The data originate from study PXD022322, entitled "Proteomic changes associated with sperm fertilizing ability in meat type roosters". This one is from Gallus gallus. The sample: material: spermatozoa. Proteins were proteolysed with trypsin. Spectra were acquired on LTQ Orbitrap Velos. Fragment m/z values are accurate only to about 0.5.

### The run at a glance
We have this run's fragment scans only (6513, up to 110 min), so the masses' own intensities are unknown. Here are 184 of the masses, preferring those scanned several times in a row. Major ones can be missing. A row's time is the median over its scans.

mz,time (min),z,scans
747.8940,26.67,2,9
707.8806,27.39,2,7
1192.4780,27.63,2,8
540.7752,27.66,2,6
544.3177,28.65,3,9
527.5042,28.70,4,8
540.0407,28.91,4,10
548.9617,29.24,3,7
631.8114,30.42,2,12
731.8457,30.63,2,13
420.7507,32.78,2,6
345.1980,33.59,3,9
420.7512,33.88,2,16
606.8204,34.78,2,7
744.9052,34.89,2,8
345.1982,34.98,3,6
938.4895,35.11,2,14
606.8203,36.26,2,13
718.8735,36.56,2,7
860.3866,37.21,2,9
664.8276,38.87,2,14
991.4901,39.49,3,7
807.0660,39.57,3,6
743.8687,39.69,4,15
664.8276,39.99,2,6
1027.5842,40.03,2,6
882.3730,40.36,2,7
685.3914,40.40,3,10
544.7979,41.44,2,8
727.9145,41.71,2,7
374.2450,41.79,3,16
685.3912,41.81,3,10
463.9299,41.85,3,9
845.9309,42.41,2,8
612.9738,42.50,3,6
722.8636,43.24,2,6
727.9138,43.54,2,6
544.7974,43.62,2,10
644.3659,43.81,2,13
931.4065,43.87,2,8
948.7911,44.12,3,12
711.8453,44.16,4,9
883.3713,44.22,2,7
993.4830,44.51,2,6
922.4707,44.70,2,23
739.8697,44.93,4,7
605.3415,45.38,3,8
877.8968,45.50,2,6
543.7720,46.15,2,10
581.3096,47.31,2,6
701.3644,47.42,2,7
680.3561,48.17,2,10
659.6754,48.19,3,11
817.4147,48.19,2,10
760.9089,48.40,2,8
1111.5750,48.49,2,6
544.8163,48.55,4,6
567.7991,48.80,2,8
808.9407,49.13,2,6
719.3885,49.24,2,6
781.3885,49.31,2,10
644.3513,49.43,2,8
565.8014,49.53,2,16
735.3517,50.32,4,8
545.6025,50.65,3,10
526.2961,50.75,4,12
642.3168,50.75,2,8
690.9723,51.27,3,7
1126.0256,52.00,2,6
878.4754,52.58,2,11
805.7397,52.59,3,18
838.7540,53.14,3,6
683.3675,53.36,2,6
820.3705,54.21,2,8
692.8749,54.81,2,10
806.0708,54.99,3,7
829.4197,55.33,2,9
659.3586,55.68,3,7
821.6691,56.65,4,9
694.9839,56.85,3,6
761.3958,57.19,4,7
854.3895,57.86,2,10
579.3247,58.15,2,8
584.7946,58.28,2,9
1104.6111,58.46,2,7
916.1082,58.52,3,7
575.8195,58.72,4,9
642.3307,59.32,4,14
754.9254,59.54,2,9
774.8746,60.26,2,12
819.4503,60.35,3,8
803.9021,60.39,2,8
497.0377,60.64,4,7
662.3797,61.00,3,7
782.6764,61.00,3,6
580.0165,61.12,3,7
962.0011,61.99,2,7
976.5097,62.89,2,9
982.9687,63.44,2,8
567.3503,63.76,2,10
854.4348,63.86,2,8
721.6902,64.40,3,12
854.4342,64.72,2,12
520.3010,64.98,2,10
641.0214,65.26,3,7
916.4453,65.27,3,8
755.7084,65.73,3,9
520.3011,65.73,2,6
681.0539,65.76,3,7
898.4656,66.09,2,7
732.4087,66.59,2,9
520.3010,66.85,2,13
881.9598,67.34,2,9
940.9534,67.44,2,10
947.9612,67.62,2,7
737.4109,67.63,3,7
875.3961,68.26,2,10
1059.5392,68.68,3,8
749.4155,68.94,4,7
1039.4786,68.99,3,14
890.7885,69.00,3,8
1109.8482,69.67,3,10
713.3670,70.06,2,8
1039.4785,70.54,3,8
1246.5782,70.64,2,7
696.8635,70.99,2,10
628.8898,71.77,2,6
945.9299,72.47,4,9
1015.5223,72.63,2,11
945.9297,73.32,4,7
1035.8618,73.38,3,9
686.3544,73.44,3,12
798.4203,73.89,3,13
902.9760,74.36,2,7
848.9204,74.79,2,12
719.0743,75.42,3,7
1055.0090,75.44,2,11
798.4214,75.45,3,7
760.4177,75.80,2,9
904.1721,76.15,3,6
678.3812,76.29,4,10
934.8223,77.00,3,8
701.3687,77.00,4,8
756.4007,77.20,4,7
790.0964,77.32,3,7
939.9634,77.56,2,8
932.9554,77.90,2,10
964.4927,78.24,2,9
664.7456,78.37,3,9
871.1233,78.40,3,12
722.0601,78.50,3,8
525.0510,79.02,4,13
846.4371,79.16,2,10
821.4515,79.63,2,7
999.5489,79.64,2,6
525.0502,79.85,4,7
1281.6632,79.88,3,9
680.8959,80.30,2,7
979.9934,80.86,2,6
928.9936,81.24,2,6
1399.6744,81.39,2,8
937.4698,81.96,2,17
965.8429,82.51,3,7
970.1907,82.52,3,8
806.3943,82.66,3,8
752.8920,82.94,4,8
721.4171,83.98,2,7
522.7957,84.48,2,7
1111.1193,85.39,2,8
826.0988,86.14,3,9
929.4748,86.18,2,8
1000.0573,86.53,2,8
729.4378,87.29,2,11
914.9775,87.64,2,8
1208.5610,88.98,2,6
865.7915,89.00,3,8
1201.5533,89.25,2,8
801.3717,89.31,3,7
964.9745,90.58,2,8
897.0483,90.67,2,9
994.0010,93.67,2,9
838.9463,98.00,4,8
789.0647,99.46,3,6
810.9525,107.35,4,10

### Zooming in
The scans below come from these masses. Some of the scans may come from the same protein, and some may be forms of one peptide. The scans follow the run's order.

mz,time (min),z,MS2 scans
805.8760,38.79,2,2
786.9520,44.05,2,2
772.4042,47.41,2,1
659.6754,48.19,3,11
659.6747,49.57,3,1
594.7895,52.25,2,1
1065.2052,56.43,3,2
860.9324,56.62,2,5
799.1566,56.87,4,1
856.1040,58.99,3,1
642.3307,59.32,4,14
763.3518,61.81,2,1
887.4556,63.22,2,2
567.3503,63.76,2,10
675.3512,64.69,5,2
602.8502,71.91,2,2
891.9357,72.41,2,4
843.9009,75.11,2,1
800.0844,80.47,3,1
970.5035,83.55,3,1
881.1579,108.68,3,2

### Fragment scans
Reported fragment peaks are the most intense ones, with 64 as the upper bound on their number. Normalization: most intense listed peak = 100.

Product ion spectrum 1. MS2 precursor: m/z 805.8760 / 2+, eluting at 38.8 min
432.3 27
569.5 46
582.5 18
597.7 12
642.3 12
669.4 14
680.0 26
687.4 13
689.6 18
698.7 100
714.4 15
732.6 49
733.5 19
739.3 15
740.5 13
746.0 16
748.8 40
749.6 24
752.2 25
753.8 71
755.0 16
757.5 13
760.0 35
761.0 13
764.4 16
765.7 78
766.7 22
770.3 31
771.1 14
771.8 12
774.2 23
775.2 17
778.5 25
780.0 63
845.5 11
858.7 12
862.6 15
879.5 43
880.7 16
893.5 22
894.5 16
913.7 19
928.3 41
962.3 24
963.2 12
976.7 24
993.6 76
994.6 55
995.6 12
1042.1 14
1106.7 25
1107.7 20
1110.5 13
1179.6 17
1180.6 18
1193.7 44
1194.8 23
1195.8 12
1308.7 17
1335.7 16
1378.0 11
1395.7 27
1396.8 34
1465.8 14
Proposed sequence: NTSDSINFYHGVEK
How sure: secure
Identified fragments:
432.3: y4
569.5: y5
698.7: y12²⁺
714.4: b7-H2O
732.6: y6
733.5: y6 13C
748.8: y13²⁺
879.5: y7
880.7: y7 13C
993.6: y8
994.6: y8 13C
1106.7: y9
1107.7: y9 13C
1179.6: b10
1193.7: y10
1194.8: y10 13C
1308.7: y11
1335.7: b12
1395.7: y12

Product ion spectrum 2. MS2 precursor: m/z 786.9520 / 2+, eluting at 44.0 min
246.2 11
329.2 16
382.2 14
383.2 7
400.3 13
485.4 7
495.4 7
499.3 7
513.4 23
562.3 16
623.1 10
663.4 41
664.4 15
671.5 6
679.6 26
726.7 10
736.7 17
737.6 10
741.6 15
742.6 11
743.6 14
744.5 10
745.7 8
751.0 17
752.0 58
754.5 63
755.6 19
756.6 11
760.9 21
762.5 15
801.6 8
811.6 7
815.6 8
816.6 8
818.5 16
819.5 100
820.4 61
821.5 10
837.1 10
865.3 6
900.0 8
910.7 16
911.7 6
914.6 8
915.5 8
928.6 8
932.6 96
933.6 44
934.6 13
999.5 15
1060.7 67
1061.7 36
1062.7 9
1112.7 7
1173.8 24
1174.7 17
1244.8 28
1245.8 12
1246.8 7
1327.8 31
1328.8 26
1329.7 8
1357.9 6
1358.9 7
Proposed sequence: SQIALKLGVTSNDVK
How sure: secure
Identified fragments:
246.2: y2
329.2: b3
382.2: b4-H2O
400.3: b4
485.4: a5
495.4: b5-H2O
513.4: b5
562.3: y5
623.1: y12²⁺
663.4: y6
664.4: y6 13C
679.6: y13²⁺
743.6: y14²⁺
754.5: b7
755.6: b7 13C
762.5: y7
811.6: b8
819.5: y8
820.4: y8 13C
910.7: b9
911.7: b9 13C
914.6: y9-H2O
932.6: y9
933.6: y9 13C
1060.7: y10
1061.7: y10 13C
1173.8: y11
1174.7: y11 13C
1244.8: y12
1245.8: y12 13C
1327.8: b13
1328.8: b13 13C
1357.9: y13
1358.9: y13 13C

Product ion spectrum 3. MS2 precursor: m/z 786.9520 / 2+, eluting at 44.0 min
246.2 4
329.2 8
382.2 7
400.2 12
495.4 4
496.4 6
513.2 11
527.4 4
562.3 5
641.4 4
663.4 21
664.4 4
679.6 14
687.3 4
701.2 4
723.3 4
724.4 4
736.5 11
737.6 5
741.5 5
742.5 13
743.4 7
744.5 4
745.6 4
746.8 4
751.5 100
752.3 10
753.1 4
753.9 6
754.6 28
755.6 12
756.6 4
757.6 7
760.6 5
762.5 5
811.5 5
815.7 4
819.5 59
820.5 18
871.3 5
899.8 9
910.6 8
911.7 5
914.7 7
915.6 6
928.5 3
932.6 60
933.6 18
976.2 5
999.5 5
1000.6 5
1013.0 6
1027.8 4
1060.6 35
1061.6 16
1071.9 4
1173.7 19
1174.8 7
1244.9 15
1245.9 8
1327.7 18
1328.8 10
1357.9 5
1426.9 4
The same precursor as scan 2 and at about the same time. The peaks in common include that scan's y7, y8, y9, y10, y11, y12, y13 and y13²⁺.
Proposed sequence: SQIALKLGVTSNDVK
How sure: secure
Identified fragments:
246.2: y2
329.2: b3
382.2: b4-H2O
400.2: b4
495.4: b5-H2O
496.4: b5-NH3
513.2: b5
562.3: y5
641.4: b6
663.4: y6
664.4: y6 13C
679.6: y13²⁺
736.5: b7-H2O
754.6: b7
755.6: b7 13C
762.5: y7
811.5: b8
819.5: y8
820.5: y8 13C
910.6: b9
911.7: b9 13C
932.6: y9
933.6: y9 13C
1060.6: y10
1061.6: y10 13C
1173.7: y11
1174.8: y11 13C
1244.9: y12
1245.9: y12 13C
1327.7: b13
1328.8: b13 13C
1357.9: y13
1426.9: b14

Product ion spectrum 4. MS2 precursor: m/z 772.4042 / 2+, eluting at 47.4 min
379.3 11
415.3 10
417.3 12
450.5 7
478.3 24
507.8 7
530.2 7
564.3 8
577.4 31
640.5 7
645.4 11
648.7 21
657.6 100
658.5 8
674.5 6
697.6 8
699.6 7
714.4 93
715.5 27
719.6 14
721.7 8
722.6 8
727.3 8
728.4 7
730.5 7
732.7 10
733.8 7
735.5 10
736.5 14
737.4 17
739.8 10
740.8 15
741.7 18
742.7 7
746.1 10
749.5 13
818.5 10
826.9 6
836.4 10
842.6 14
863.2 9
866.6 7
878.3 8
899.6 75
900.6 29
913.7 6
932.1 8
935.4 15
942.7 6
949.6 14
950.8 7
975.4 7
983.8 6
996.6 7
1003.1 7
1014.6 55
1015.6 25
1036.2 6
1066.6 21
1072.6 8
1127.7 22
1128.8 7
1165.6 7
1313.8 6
Proposed sequence: TEWLDGKHVVFGR
How sure: secure
Identified fragments:
379.3: y3
417.3: b3
450.5: y8²⁺
478.3: y4
507.8: y9²⁺
530.2: b4
577.4: y5
645.4: b5
657.6: y11²⁺
674.5: a6
714.4: y6
715.5: y6 13C
842.6: y7
899.6: y8
900.6: y8 13C
949.6: b8-H2O
996.6: y9-H2O
1014.6: y9
1015.6: y9 13C
1066.6: b9
1127.7: y10
1128.8: y10 13C
1165.6: b10
1313.8: y11

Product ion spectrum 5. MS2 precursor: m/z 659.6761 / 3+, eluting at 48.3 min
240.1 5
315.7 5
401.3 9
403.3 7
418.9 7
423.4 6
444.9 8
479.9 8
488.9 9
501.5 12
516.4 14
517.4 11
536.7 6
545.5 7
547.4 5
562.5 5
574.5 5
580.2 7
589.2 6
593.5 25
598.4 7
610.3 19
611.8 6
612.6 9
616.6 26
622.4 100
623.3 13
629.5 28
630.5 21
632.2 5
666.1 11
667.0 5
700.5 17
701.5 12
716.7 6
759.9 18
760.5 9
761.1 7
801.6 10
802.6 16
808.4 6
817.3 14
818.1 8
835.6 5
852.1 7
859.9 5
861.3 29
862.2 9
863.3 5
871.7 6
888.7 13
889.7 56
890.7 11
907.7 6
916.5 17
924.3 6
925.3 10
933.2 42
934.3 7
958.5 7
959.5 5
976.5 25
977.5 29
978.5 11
Proposed sequence: (+42.01)-ASGSDSKADDLSTAILKQK
How sure: secure
Identified fragments:
240.1: b3-H2O
401.3: y7²⁺
403.3: y3
444.9: y8²⁺
488.9: b10²⁺
501.5: y9²⁺
516.4: y4
547.4: b6
616.6: y11²⁺
622.4: y18³⁺
629.5: y5
700.5: y6
759.9: y14²⁺
801.6: y7
817.3: y15²⁺
861.3: b9
862.2: b9 13C
888.7: y8
958.5: b10-H2O
959.5: b10-H2O 13C
976.5: b10

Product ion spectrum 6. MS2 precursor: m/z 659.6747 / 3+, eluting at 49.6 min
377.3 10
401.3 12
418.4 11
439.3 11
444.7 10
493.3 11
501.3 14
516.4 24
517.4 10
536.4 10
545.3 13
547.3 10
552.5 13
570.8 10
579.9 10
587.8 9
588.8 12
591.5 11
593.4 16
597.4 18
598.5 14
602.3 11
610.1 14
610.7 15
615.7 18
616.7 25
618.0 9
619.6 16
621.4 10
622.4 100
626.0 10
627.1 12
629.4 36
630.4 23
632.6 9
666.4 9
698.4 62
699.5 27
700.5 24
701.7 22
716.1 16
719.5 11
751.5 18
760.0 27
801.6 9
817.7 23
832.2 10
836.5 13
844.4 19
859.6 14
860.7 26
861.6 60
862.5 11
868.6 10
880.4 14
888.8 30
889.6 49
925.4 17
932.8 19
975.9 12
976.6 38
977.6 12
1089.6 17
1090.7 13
Same precursor as scan 5. The peaks in common include that scan's b9, b10, y4, y5, y7, y8, y11²⁺ and y18³⁺.
Proposed sequence: (+42.01)-ASGSDSKADDLSTAILKQK
How sure: secure
Identified fragments:
516.4: y4
517.4: y4 13C
545.3: b11²⁺ or y15³⁺
547.3: b6
588.8: b12²⁺
616.7: y11²⁺
622.4: y18³⁺
629.4: y5
716.1: y13²⁺
801.6: y7
860.7: y16²⁺
861.6: b9
862.5: b9 13C
888.8: y8
932.8: y18²⁺
976.6: b10
977.6: b10 13C
1089.6: b11
1090.7: b11 13C

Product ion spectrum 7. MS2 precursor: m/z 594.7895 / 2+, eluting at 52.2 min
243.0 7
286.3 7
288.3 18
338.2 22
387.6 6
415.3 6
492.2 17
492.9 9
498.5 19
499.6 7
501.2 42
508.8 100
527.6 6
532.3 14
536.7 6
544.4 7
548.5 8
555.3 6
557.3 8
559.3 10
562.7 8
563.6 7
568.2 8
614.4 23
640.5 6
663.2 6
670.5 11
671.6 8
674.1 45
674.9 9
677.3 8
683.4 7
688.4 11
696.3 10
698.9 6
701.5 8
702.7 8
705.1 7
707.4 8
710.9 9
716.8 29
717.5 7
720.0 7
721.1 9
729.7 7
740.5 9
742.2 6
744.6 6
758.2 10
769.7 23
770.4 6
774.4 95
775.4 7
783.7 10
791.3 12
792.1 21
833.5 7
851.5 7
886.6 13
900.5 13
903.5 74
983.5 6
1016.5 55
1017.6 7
Proposed sequence: TALEC(+57.02)LYYR
How sure: secure
Identified fragments:
286.3: b3
338.2: y2
415.3: b4
501.2: y3
508.8: y7²⁺
544.4: y8²⁺
557.3: b5-H2O
614.4: y4
688.4: b6
774.4: y5
775.4: y5 13C
833.5: b7-H2O
851.5: b7
903.5: y6
1016.5: y7
1017.6: y7 13C

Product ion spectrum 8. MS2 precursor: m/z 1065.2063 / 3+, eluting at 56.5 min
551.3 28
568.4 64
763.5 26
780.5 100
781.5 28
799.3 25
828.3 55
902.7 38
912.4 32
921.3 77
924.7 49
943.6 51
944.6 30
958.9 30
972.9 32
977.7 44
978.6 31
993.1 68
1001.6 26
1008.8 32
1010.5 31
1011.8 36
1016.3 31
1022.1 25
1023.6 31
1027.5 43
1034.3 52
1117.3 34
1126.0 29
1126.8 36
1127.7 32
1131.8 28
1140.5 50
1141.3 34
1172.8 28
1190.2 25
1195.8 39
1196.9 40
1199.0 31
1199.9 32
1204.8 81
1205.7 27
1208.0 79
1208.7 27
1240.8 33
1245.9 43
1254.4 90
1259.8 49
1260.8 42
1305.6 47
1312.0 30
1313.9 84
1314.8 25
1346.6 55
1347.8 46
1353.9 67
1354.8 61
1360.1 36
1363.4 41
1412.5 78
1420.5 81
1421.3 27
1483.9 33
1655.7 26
Proposed sequence: LGVTSNDVKNVIIWGNHSSTQYPDVNHAK
How sure: secure
Identified fragments:
551.3: y5-NH3
568.4: y5
763.5: y7-NH3
780.5: y7
781.5: y7 13C
799.3: b15²⁺ or y14²⁺
828.3: y15²⁺
921.3: y16²⁺
924.7: b17²⁺
943.6: y8
944.6: y8 13C
977.7: y17²⁺
1008.8: y27³⁺
1011.8: b19²⁺
1034.3: y18²⁺
1126.0: b21²⁺
1131.8: y20-H2O²⁺
1140.5: y20²⁺
1172.8: y10
1204.8: y21²⁺
1208.0: b22²⁺
1240.8: b12
1254.4: y22²⁺
1259.8: y11
1260.8: y11 13C
1312.0: y23²⁺
1313.9: b24²⁺
1346.6: y12
1347.8: y12 13C
1353.9: b13
1354.8: b13 13C
1363.4: b25²⁺
1412.5: y25²⁺
1420.5: b26²⁺
1483.9: y13

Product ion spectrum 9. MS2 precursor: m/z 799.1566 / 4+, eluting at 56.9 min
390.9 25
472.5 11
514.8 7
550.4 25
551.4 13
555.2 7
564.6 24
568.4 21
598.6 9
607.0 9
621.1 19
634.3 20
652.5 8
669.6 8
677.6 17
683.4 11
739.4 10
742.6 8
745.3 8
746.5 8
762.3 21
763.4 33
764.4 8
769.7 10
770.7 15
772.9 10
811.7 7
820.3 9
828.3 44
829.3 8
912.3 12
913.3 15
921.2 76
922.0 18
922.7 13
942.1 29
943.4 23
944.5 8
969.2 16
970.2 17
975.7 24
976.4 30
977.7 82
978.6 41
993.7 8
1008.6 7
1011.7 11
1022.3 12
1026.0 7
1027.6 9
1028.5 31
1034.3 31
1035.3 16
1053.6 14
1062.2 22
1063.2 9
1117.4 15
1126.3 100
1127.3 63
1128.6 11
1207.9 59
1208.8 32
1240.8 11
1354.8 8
Same neutral mass as scan 8, in a different charge state and at about the same time. Shared peaks include scan 8's b22²⁺, y5, y8, y15²⁺, y16²⁺, y17²⁺, y18²⁺ and y27³⁺.
Proposed sequence: LGVTSNDVKNVIIWGNHSSTQYPDVNHAK
How sure: secure
Identified fragments:
390.9: y7²⁺
472.5: y8²⁺
514.8: b10²⁺
555.2: b6-NH3
564.6: b11²⁺
568.4: y5
621.1: b12²⁺
677.6: b13²⁺
683.4: y6
770.7: b14²⁺
828.3: y15²⁺
921.2: y16²⁺
943.4: y8
944.5: y8 13C
975.7: y26³⁺
977.7: y17²⁺
1008.6: y27³⁺
1011.7: b19²⁺
1027.6: y28³⁺
1028.5: b10
1034.3: y18²⁺
1062.2: b20²⁺
1126.3: b21²⁺
1207.9: b22²⁺
1240.8: b12

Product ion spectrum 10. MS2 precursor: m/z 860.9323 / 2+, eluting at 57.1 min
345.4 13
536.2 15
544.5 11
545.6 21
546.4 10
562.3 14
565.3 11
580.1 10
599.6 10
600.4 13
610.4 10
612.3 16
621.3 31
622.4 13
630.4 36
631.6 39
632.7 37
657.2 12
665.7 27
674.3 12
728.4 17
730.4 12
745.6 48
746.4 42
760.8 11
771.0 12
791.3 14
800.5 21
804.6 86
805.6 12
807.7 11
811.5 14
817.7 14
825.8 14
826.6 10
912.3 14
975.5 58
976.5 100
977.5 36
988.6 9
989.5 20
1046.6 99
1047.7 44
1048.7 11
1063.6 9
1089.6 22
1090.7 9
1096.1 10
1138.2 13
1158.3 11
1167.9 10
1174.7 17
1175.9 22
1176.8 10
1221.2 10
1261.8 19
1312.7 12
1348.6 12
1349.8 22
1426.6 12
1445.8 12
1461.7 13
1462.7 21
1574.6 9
Against scan 6, the neutral mass is about 256.15 Da lighter. The peaks in common include scan 6's b10 and b11. Moved by the same mass, divided by the ion's charge: that scan's y18²⁺ to 804.6 (y16²⁺ here).
Proposed sequence: (+42.01)-ASGSDSKADDLSTAILK
How sure: secure
Identified fragments:
345.4: b4
545.6: y5 or b11²⁺
631.6: y12²⁺
728.4: b8-H2O
745.6: y7
804.6: y16²⁺
975.5: y9
976.5: b10
977.5: b10 13C
1046.6: y10
1047.7: y10 13C
1089.6: b11
1090.7: b11 13C
1174.7: y11
1261.8: y12
1348.6: b14
1445.8: y14-H2O
1461.7: b15

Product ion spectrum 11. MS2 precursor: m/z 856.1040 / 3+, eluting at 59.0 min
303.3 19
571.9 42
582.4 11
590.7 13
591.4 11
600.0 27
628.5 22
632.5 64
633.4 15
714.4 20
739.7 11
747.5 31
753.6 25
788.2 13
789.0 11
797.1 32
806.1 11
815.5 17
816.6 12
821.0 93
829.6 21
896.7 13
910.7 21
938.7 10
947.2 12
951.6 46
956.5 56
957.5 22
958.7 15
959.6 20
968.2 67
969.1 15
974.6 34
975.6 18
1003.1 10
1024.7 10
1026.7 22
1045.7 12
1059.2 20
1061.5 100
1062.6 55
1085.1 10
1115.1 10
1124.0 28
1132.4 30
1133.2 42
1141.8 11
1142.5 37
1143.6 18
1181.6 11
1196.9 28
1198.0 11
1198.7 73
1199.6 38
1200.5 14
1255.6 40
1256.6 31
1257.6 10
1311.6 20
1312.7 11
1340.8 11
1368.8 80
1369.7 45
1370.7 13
Proposed sequence: RQDNAEELWLLHSNIDSIEKR
How sure: secure
Identified fragments:
303.3: y2
571.9: b9²⁺
600.0: y10²⁺
628.5: b10²⁺
632.5: y5
633.4: y5 13C
714.4: b6
747.5: y6
753.6: b12²⁺
797.1: b13²⁺
806.1: y13²⁺
910.7: b15²⁺
956.5: b8
968.2: b16²⁺
974.6: y8
975.6: y8 13C
1059.2: b18-H2O²⁺
1061.5: y9
1062.6: y9 13C
1141.8: y19²⁺
1142.5: b9
1143.6: b9 13C
1181.6: y10-NH3
1196.9: b20²⁺ or y20-H2O²⁺
1198.7: y10
1199.6: y10 13C
1255.6: b10
1256.6: b10 13C
1311.6: y11
1312.7: y11 13C
1368.8: b11
1369.7: b11 13C

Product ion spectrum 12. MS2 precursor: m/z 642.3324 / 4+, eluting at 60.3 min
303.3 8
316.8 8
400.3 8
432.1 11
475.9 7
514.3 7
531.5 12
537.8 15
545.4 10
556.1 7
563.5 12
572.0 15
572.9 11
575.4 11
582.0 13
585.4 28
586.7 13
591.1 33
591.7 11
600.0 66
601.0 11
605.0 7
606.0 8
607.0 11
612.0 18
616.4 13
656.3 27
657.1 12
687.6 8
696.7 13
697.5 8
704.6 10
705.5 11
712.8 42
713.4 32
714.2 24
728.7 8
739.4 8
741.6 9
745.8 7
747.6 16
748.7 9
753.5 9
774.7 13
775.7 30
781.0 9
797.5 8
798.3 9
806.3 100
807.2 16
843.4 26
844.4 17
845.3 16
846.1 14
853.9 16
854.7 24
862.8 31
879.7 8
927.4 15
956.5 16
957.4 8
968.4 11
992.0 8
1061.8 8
Same neutral mass as scan 11, in a different charge state. The peaks in common include that scan's b9²⁺, b12²⁺, b16²⁺, y2, y6, y9, y10²⁺ and y13²⁺.
Proposed sequence: RQDNAEELWLLHSNIDSIEKR
How sure: secure
Identified fragments:
303.3: y2
400.3: b3
432.1: y3 or y11-H2O³⁺
475.9: y12³⁺
514.3: b4
545.4: y4
572.0: b9²⁺
585.4: b5
591.1: y10-H2O²⁺
600.0: y10²⁺
712.8: y12²⁺ or b18³⁺
747.6: y6
748.7: y6 13C
753.5: b12²⁺
806.3: y13²⁺
843.4: b7
844.4: b7 13C
862.8: y14²⁺
927.4: y15²⁺
956.5: b8
957.4: b8 13C
968.4: b16²⁺
992.0: y16²⁺
1061.8: y9

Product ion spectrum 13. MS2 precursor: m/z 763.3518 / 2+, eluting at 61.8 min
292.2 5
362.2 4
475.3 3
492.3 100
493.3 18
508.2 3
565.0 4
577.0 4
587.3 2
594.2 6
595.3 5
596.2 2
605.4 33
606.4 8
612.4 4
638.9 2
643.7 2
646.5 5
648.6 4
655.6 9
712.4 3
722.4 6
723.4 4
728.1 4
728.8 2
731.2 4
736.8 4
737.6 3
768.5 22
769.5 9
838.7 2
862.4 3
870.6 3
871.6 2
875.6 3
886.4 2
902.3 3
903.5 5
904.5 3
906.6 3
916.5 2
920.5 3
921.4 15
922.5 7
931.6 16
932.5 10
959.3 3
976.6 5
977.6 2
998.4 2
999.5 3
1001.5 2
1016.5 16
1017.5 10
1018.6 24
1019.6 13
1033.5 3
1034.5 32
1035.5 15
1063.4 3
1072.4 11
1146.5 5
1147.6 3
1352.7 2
Proposed sequence: DTYQSYYLPGYR
How sure: secure
Identified fragments:
362.2: b3-H2O
475.3: y4-NH3
492.3: y4
493.3: y4 13C
508.2: b4
587.3: y5-H2O
595.3: b5
596.2: b5 13C
605.4: y5
606.4: y5 13C
655.6: y10²⁺
768.5: y6
769.5: y6 13C
903.5: b7-H2O
921.4: b7
922.5: b7 13C
931.6: y7
932.5: y7 13C
1001.5: y8-NH3
1016.5: b8-H2O
1018.6: y8
1019.6: y8 13C
1034.5: b8
1035.5: b8 13C
1146.5: y9
1147.6: y9 13C

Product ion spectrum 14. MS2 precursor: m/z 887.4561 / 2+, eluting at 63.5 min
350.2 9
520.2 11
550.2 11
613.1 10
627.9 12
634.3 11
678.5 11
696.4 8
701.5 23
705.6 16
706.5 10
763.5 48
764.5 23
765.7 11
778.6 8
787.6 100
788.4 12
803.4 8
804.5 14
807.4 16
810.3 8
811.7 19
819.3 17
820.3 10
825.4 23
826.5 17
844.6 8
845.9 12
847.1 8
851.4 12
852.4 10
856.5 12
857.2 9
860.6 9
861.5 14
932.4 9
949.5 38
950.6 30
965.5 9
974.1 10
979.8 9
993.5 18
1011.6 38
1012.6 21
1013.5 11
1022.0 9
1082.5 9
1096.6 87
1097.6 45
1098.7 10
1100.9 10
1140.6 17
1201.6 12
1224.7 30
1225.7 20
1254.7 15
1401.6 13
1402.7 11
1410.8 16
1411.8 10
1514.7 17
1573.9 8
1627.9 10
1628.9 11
Proposed sequence: SIYGEKFADENFILK
How sure: secure
Identified fragments:
550.2: b5
613.1: y10²⁺
627.9: b11²⁺
634.3: y5
678.5: b6
696.4: y12-H2O²⁺
701.5: b12²⁺
763.5: y6
764.5: y6 13C
787.6: y13²⁺
807.4: b7-H2O
825.4: b7
861.5: y7-NH3
949.5: y8
950.6: y8 13C
993.5: b9-H2O
1011.6: b9
1012.6: b9 13C
1096.6: y9
1097.6: y9 13C
1140.6: b10
1224.7: y10
1225.7: y10 13C
1254.7: b11
1401.6: b12
1402.7: b12 13C
1410.8: y12
1411.8: y12 13C
1514.7: b13
1573.9: y13
1627.9: b14
1628.9: b14 13C

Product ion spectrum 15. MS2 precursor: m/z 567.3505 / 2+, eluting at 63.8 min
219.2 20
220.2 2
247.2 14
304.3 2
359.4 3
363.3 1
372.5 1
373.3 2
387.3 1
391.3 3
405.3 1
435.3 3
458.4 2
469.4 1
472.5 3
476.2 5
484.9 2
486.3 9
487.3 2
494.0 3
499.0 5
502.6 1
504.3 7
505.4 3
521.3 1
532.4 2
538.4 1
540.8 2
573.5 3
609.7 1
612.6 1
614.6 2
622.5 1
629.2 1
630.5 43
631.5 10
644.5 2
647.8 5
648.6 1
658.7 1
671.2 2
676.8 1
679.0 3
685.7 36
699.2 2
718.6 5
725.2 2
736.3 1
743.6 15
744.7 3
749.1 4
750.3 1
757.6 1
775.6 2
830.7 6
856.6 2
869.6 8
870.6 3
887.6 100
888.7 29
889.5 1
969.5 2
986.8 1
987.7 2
Proposed sequence: FVGSLGTIVIK
How sure: secure
Identified fragments:
219.2: a2
247.2: b2
359.4: y3
373.3: b4-H2O
391.3: b4
435.3: y9-H2O²⁺
472.5: y4
486.3: b5-H2O
487.3: b5-H2O 13C
494.0: y10²⁺
504.3: b5
505.4: b5 13C
573.5: y5
630.5: y6
631.5: y6 13C
743.6: y7
744.7: y7 13C
830.7: y8
856.6: b9-H2O
869.6: y9-H2O
887.6: y9
888.7: y9 13C
987.7: b10

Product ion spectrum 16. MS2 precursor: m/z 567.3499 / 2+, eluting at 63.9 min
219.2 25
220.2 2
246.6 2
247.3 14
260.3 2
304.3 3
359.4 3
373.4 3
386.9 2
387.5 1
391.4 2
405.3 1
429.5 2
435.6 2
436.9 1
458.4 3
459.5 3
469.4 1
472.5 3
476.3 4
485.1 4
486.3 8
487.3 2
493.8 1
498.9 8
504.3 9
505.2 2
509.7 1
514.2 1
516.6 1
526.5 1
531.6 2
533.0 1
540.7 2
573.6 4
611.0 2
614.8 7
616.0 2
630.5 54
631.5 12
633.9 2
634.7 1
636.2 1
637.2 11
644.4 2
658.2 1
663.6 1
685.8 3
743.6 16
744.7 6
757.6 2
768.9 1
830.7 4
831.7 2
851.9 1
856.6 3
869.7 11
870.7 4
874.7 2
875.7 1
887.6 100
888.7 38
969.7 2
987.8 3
The same precursor as scan 15 and at about the same time. Recurring here: scan 15's b10, y3, y4, y5, y6, y7, y8 and y9.
Proposed sequence: FVGSLGTIVIK
How sure: secure
Identified fragments:
219.2: a2
247.3: b2
260.3: y2
304.3: b3
359.4: y3
373.4: b4-H2O
472.5: y4
476.3: a5
486.3: b5-H2O
487.3: b5-H2O 13C
504.3: b5
505.2: b5 13C
573.6: y5
630.5: y6
631.5: y6 13C
743.6: y7
744.7: y7 13C
830.7: y8
831.7: y8 13C
856.6: b9-H2O
869.7: y9-H2O
874.7: b9
875.7: b9 13C
887.6: y9
888.7: y9 13C
987.8: b10

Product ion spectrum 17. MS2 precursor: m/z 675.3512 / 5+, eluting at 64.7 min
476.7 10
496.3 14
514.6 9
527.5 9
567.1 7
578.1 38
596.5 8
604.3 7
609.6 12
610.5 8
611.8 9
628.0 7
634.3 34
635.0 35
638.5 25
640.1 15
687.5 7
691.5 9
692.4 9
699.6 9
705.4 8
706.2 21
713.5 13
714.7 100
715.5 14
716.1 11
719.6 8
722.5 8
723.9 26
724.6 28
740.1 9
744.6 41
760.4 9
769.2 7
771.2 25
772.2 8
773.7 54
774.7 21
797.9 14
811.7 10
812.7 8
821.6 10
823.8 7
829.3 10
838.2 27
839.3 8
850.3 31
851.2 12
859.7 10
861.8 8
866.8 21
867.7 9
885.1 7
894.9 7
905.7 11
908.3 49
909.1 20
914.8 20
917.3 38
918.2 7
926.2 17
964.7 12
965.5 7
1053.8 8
Proposed sequence: ADNVVLHRPFEPAVEGTLC(+57.02)LTGHHLIFSSR
How sure: secure
Identified fragments:
496.3: y4
527.5: y9²⁺
578.1: y10²⁺ or b16³⁺
634.3: y11²⁺
640.1: b11²⁺
714.7: y12²⁺
722.5: y6
723.9: b13²⁺
771.2: y13²⁺
773.7: b14²⁺
821.6: y14²⁺
838.2: b15²⁺
850.3: y15²⁺
905.7: b8 or y16-H2O²⁺
914.8: y16²⁺
917.3: b17²⁺

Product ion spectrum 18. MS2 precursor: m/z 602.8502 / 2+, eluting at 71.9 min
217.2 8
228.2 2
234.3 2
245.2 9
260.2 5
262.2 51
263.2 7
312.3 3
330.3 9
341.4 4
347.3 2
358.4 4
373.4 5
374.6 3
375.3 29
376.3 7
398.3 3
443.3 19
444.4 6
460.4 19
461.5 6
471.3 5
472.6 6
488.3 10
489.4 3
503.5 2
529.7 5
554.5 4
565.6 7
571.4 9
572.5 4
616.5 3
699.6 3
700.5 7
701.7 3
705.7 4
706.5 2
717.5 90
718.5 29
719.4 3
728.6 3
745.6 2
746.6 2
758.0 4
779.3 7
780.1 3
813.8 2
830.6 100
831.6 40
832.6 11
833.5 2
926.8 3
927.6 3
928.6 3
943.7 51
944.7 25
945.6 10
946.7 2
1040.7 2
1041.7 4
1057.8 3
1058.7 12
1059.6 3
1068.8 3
Proposed sequence: FNILQESLIK
How sure: secure
Identified fragments:
234.3: a2
245.2: b2-NH3
260.2: y2
262.2: b2
347.3: a3
358.4: b3-NH3
373.4: y3
375.3: b3
376.3: b3 13C
443.3: y4-NH3
444.4: y4-NH3 13C
460.4: y4
461.5: y4 13C
471.3: b4-NH3
488.3: b4
489.4: b4 13C
571.4: y5-H2O
616.5: b5
699.6: y6-H2O
700.5: y6-NH3
701.7: y6-NH3 13C
717.5: y6
718.5: y6 13C
745.6: b6
830.6: y7
831.6: y7 13C
832.6: b7
833.5: b7 13C
927.6: b8-H2O
928.6: b8-NH3
943.7: y8
944.7: y8 13C
945.6: b8
946.7: b8 13C
1041.7: b9-NH3
1057.8: y9
1058.7: b9
1059.6: b9 13C

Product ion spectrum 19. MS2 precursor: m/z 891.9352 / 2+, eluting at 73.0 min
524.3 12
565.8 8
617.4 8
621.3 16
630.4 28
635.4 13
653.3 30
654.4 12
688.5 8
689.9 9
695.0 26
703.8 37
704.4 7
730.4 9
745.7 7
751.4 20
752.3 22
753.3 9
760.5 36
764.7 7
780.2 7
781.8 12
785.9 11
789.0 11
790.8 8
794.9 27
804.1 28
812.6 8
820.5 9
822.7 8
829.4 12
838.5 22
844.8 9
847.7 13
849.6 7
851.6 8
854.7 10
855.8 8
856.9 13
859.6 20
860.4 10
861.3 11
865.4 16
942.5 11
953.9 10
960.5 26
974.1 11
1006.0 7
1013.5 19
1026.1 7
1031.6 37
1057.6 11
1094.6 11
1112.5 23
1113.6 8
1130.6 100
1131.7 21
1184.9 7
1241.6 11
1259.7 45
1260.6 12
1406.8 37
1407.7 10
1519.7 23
Proposed sequence: ELTEEKETAVEFLSSA
How sure: secure
Identified fragments:
524.3: y5
565.8: b10²⁺
635.4: y6-H2O
653.3: y6
654.4: y6 13C
703.8: b12²⁺
730.4: b6
752.3: y7
753.3: y7 13C
760.5: b13²⁺
804.1: b14²⁺
859.6: b7
860.4: b7 13C
942.5: b8-H2O
960.5: b8
1013.5: b9-H2O
1031.6: b9
1112.5: b10-H2O
1130.6: b10
1131.7: b10 13C
1241.6: b11-H2O
1259.7: b11
1260.6: b11 13C
1406.8: b12
1407.7: b12 13C
1519.7: b13

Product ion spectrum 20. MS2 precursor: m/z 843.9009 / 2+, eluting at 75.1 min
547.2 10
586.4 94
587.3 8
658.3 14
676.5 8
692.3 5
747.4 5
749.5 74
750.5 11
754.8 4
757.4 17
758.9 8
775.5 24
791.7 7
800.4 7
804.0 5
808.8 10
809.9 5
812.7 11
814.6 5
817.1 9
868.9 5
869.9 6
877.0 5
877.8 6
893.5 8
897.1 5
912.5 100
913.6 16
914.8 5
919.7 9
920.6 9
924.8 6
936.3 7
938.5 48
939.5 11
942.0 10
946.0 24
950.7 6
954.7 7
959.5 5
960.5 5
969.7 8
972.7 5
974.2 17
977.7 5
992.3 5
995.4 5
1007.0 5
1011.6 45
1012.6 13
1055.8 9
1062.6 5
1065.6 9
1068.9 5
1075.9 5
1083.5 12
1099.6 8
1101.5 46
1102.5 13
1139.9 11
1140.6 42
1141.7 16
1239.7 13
Proposed sequence: GGGFEVEVYYPQWR
How sure: probable
Identified fragments:
547.2: b6
586.4: y4
587.3: y4 13C
658.3: b7-H2O
747.4: a8
749.5: y5
750.5: y5 13C
757.4: b8-H2O
775.5: b8
912.5: y6
913.6: y6 13C
938.5: b9
939.5: b9 13C
1011.6: y7
1012.6: y7 13C
1083.5: b10-H2O
1101.5: b10
1102.5: b10 13C
1140.6: y8
1141.7: y8 13C
1239.7: y9

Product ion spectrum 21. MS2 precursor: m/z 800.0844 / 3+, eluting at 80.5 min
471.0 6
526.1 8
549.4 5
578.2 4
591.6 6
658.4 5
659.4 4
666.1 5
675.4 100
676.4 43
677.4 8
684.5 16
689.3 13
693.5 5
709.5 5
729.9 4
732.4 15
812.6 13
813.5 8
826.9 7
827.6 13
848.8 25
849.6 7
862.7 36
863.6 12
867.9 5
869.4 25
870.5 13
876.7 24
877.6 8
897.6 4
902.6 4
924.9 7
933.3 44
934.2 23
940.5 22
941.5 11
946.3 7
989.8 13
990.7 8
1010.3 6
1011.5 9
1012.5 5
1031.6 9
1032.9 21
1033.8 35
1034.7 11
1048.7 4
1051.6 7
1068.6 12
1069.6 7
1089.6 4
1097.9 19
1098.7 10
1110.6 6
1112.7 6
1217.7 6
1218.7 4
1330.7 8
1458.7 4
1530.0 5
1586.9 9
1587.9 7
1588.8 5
Proposed sequence: GFESLIVREWLQAGHPFQQR
How sure: secure
Identified fragments:
471.0: y8²⁺
578.2: y4
591.6: y10²⁺
658.4: y5-NH3
666.1: b11²⁺
675.4: y5
676.4: y5 13C
684.5: y11²⁺
689.3: y17³⁺
729.9: b12²⁺
732.4: y18³⁺
812.6: y6
813.5: y6 13C
826.9: y13²⁺
862.7: b15²⁺
869.4: y7
870.5: y7 13C
876.7: y14²⁺
902.6: b8
933.3: y15²⁺
940.5: y8
941.5: y8 13C
989.8: y16²⁺
1031.6: b9
1032.9: y17²⁺
1048.7: b18²⁺
1051.6: y9-NH3
1068.6: y9
1069.6: y9 13C
1097.9: y18²⁺
1112.7: b19²⁺
1217.7: b10
1218.7: b10 13C
1330.7: b11
1458.7: b12
1530.0: b13
1586.9: b14
1587.9: b14 13C

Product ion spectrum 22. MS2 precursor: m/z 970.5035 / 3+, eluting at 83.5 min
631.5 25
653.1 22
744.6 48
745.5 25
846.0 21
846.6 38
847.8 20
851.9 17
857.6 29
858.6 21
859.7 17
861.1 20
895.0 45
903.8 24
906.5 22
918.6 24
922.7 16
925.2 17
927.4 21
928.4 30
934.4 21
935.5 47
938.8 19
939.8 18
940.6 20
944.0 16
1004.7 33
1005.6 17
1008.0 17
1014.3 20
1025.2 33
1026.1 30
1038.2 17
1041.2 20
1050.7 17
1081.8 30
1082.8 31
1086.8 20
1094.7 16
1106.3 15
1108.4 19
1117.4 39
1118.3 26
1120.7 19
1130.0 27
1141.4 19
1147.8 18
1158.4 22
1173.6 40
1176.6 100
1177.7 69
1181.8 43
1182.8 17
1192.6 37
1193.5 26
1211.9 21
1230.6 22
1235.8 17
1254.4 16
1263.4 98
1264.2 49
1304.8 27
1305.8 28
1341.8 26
Proposed sequence: EVGVYEAIKDDSWLKGDFILTVQQR
How sure: secure
Identified fragments:
631.5: y5
744.6: y6
745.5: y6 13C
846.0: y14²⁺
857.6: y7
903.8: y15²⁺
1004.7: y8
1005.6: y8 13C
1025.2: y17²⁺
1081.8: y18²⁺
1117.4: y19²⁺
1176.6: y10
1177.7: y10 13C
1181.8: y20²⁺
1263.4: y21²⁺
1304.8: y11

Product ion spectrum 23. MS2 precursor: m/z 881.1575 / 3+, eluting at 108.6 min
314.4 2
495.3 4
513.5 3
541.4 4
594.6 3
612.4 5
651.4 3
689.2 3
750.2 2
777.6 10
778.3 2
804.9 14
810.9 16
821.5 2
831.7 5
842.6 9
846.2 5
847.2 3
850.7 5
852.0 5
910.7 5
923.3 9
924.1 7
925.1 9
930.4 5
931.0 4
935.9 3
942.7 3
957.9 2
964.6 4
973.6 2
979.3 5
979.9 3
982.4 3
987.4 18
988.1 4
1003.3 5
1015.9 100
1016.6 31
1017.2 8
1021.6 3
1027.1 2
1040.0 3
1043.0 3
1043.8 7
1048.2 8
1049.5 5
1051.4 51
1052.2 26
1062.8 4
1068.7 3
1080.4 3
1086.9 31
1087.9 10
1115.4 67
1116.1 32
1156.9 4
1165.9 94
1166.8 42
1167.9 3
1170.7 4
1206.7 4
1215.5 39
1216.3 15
Proposed sequence: VLVTGAAGQIAYSLLYSIAKGDVFGK
How sure: probable
Identified fragments:
541.4: b6
612.4: b7
651.4: b8-H2O
777.6: y23³⁺
810.9: b16²⁺ or y24³⁺
821.5: y8
923.3: y17²⁺
964.6: b11-NH3
987.4: y18²⁺
1015.9: y19²⁺
1021.6: y10
1051.4: y20²⁺
1086.9: y21²⁺
1115.4: y22²⁺
1165.9: y23²⁺
1215.5: y24²⁺

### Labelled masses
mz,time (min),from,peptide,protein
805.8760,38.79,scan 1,NTSDSINFYHGVEK,TEKT5
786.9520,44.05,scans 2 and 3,SQIALKLGVTSNDVK,MDH1
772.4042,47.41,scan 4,TEWLDGKHVVFGR,Peptidyl-prolyl cis-trans isomerase (D0EKR3)
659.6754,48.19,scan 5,(+42.01)-ASGSDSKADDLSTAILKQK,Transitional endoplasmic reticulum ATPase (A0A1D5NTY5)
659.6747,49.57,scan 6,(+42.01)-ASGSDSKADDLSTAILKQK,Transitional endoplasmic reticulum ATPase (A0A1D5NTY5)
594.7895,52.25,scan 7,TALEC(+57.02)LYYR,TEKT5
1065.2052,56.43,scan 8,LGVTSNDVKNVIIWGNHSSTQYPDVNHAK,MDH1
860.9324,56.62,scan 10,(+42.01)-ASGSDSKADDLSTAILK,Transitional endoplasmic reticulum ATPase (A0A1D5NTY5)
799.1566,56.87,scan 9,LGVTSNDVKNVIIWGNHSSTQYPDVNHAK,MDH1
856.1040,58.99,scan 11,RQDNAEELWLLHSNIDSIEKR,MTMR9
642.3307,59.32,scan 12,RQDNAEELWLLHSNIDSIEKR,MTMR9
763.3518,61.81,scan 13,DTYQSYYLPGYR,TEKT5
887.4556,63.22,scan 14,SIYGEKFADENFILK,Peptidyl-prolyl cis-trans isomerase (D0EKR3)
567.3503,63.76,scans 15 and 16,FVGSLGTIVIK,MTMR9
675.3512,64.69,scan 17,ADNVVLHRPFEPAVEGTLC(+57.02)LTGHHLIFSSR,MTMR9
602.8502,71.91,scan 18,FNILQESLIK,MTMR9
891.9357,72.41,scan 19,ELTEEKETAVEFLSSA,MDH1
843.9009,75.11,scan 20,GGGFEVEVYYPQWR,MTMR9
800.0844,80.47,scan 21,GFESLIVREWLQAGHPFQQR,MTMR9
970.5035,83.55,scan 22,EVGVYEAIKDDSWLKGDFILTVQQR,MDH1
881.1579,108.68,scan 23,VLVTGAAGQIAYSLLYSIAKGDVFGK,MDH1

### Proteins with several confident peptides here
- Scans 1, 7 and 13: 3 peptides of Tektin (TEKT5, E1C109). These scans cover residues 32-43, 188-196 and 270-283 of its 483 residues.
- Scans 2, 3, 8, 9, 19, 22 and 23: 5 peptides of Malate dehydrogenase, cytoplasmic (MDH1, Q5ZME2). These scans cover residues 7-32, 165-199, 206-230 and 319-334 of its 334 residues.
- Scans 4 and 14: 2 peptides of Peptidyl-prolyl cis-trans isomerase (D0EKR3). These scans cover residues 77-91 and 119-131 of its 165 residues.
- Scans 5, 6 and 10: 2 peptides of Transitional endoplasmic reticulum ATPase (LOC430766, A0A1D5NTY5). These scans cover residues 2-20 of its 806 residues.
- Scans 11, 12, 15, 16, 17, 18, 20 and 21: 6 peptides of Myotubularin-related protein 9 (MTMR9, A0A8V0YK87). These scans cover residues 12-73, 250-263, 272-281 and 361-380 of its 563 residues.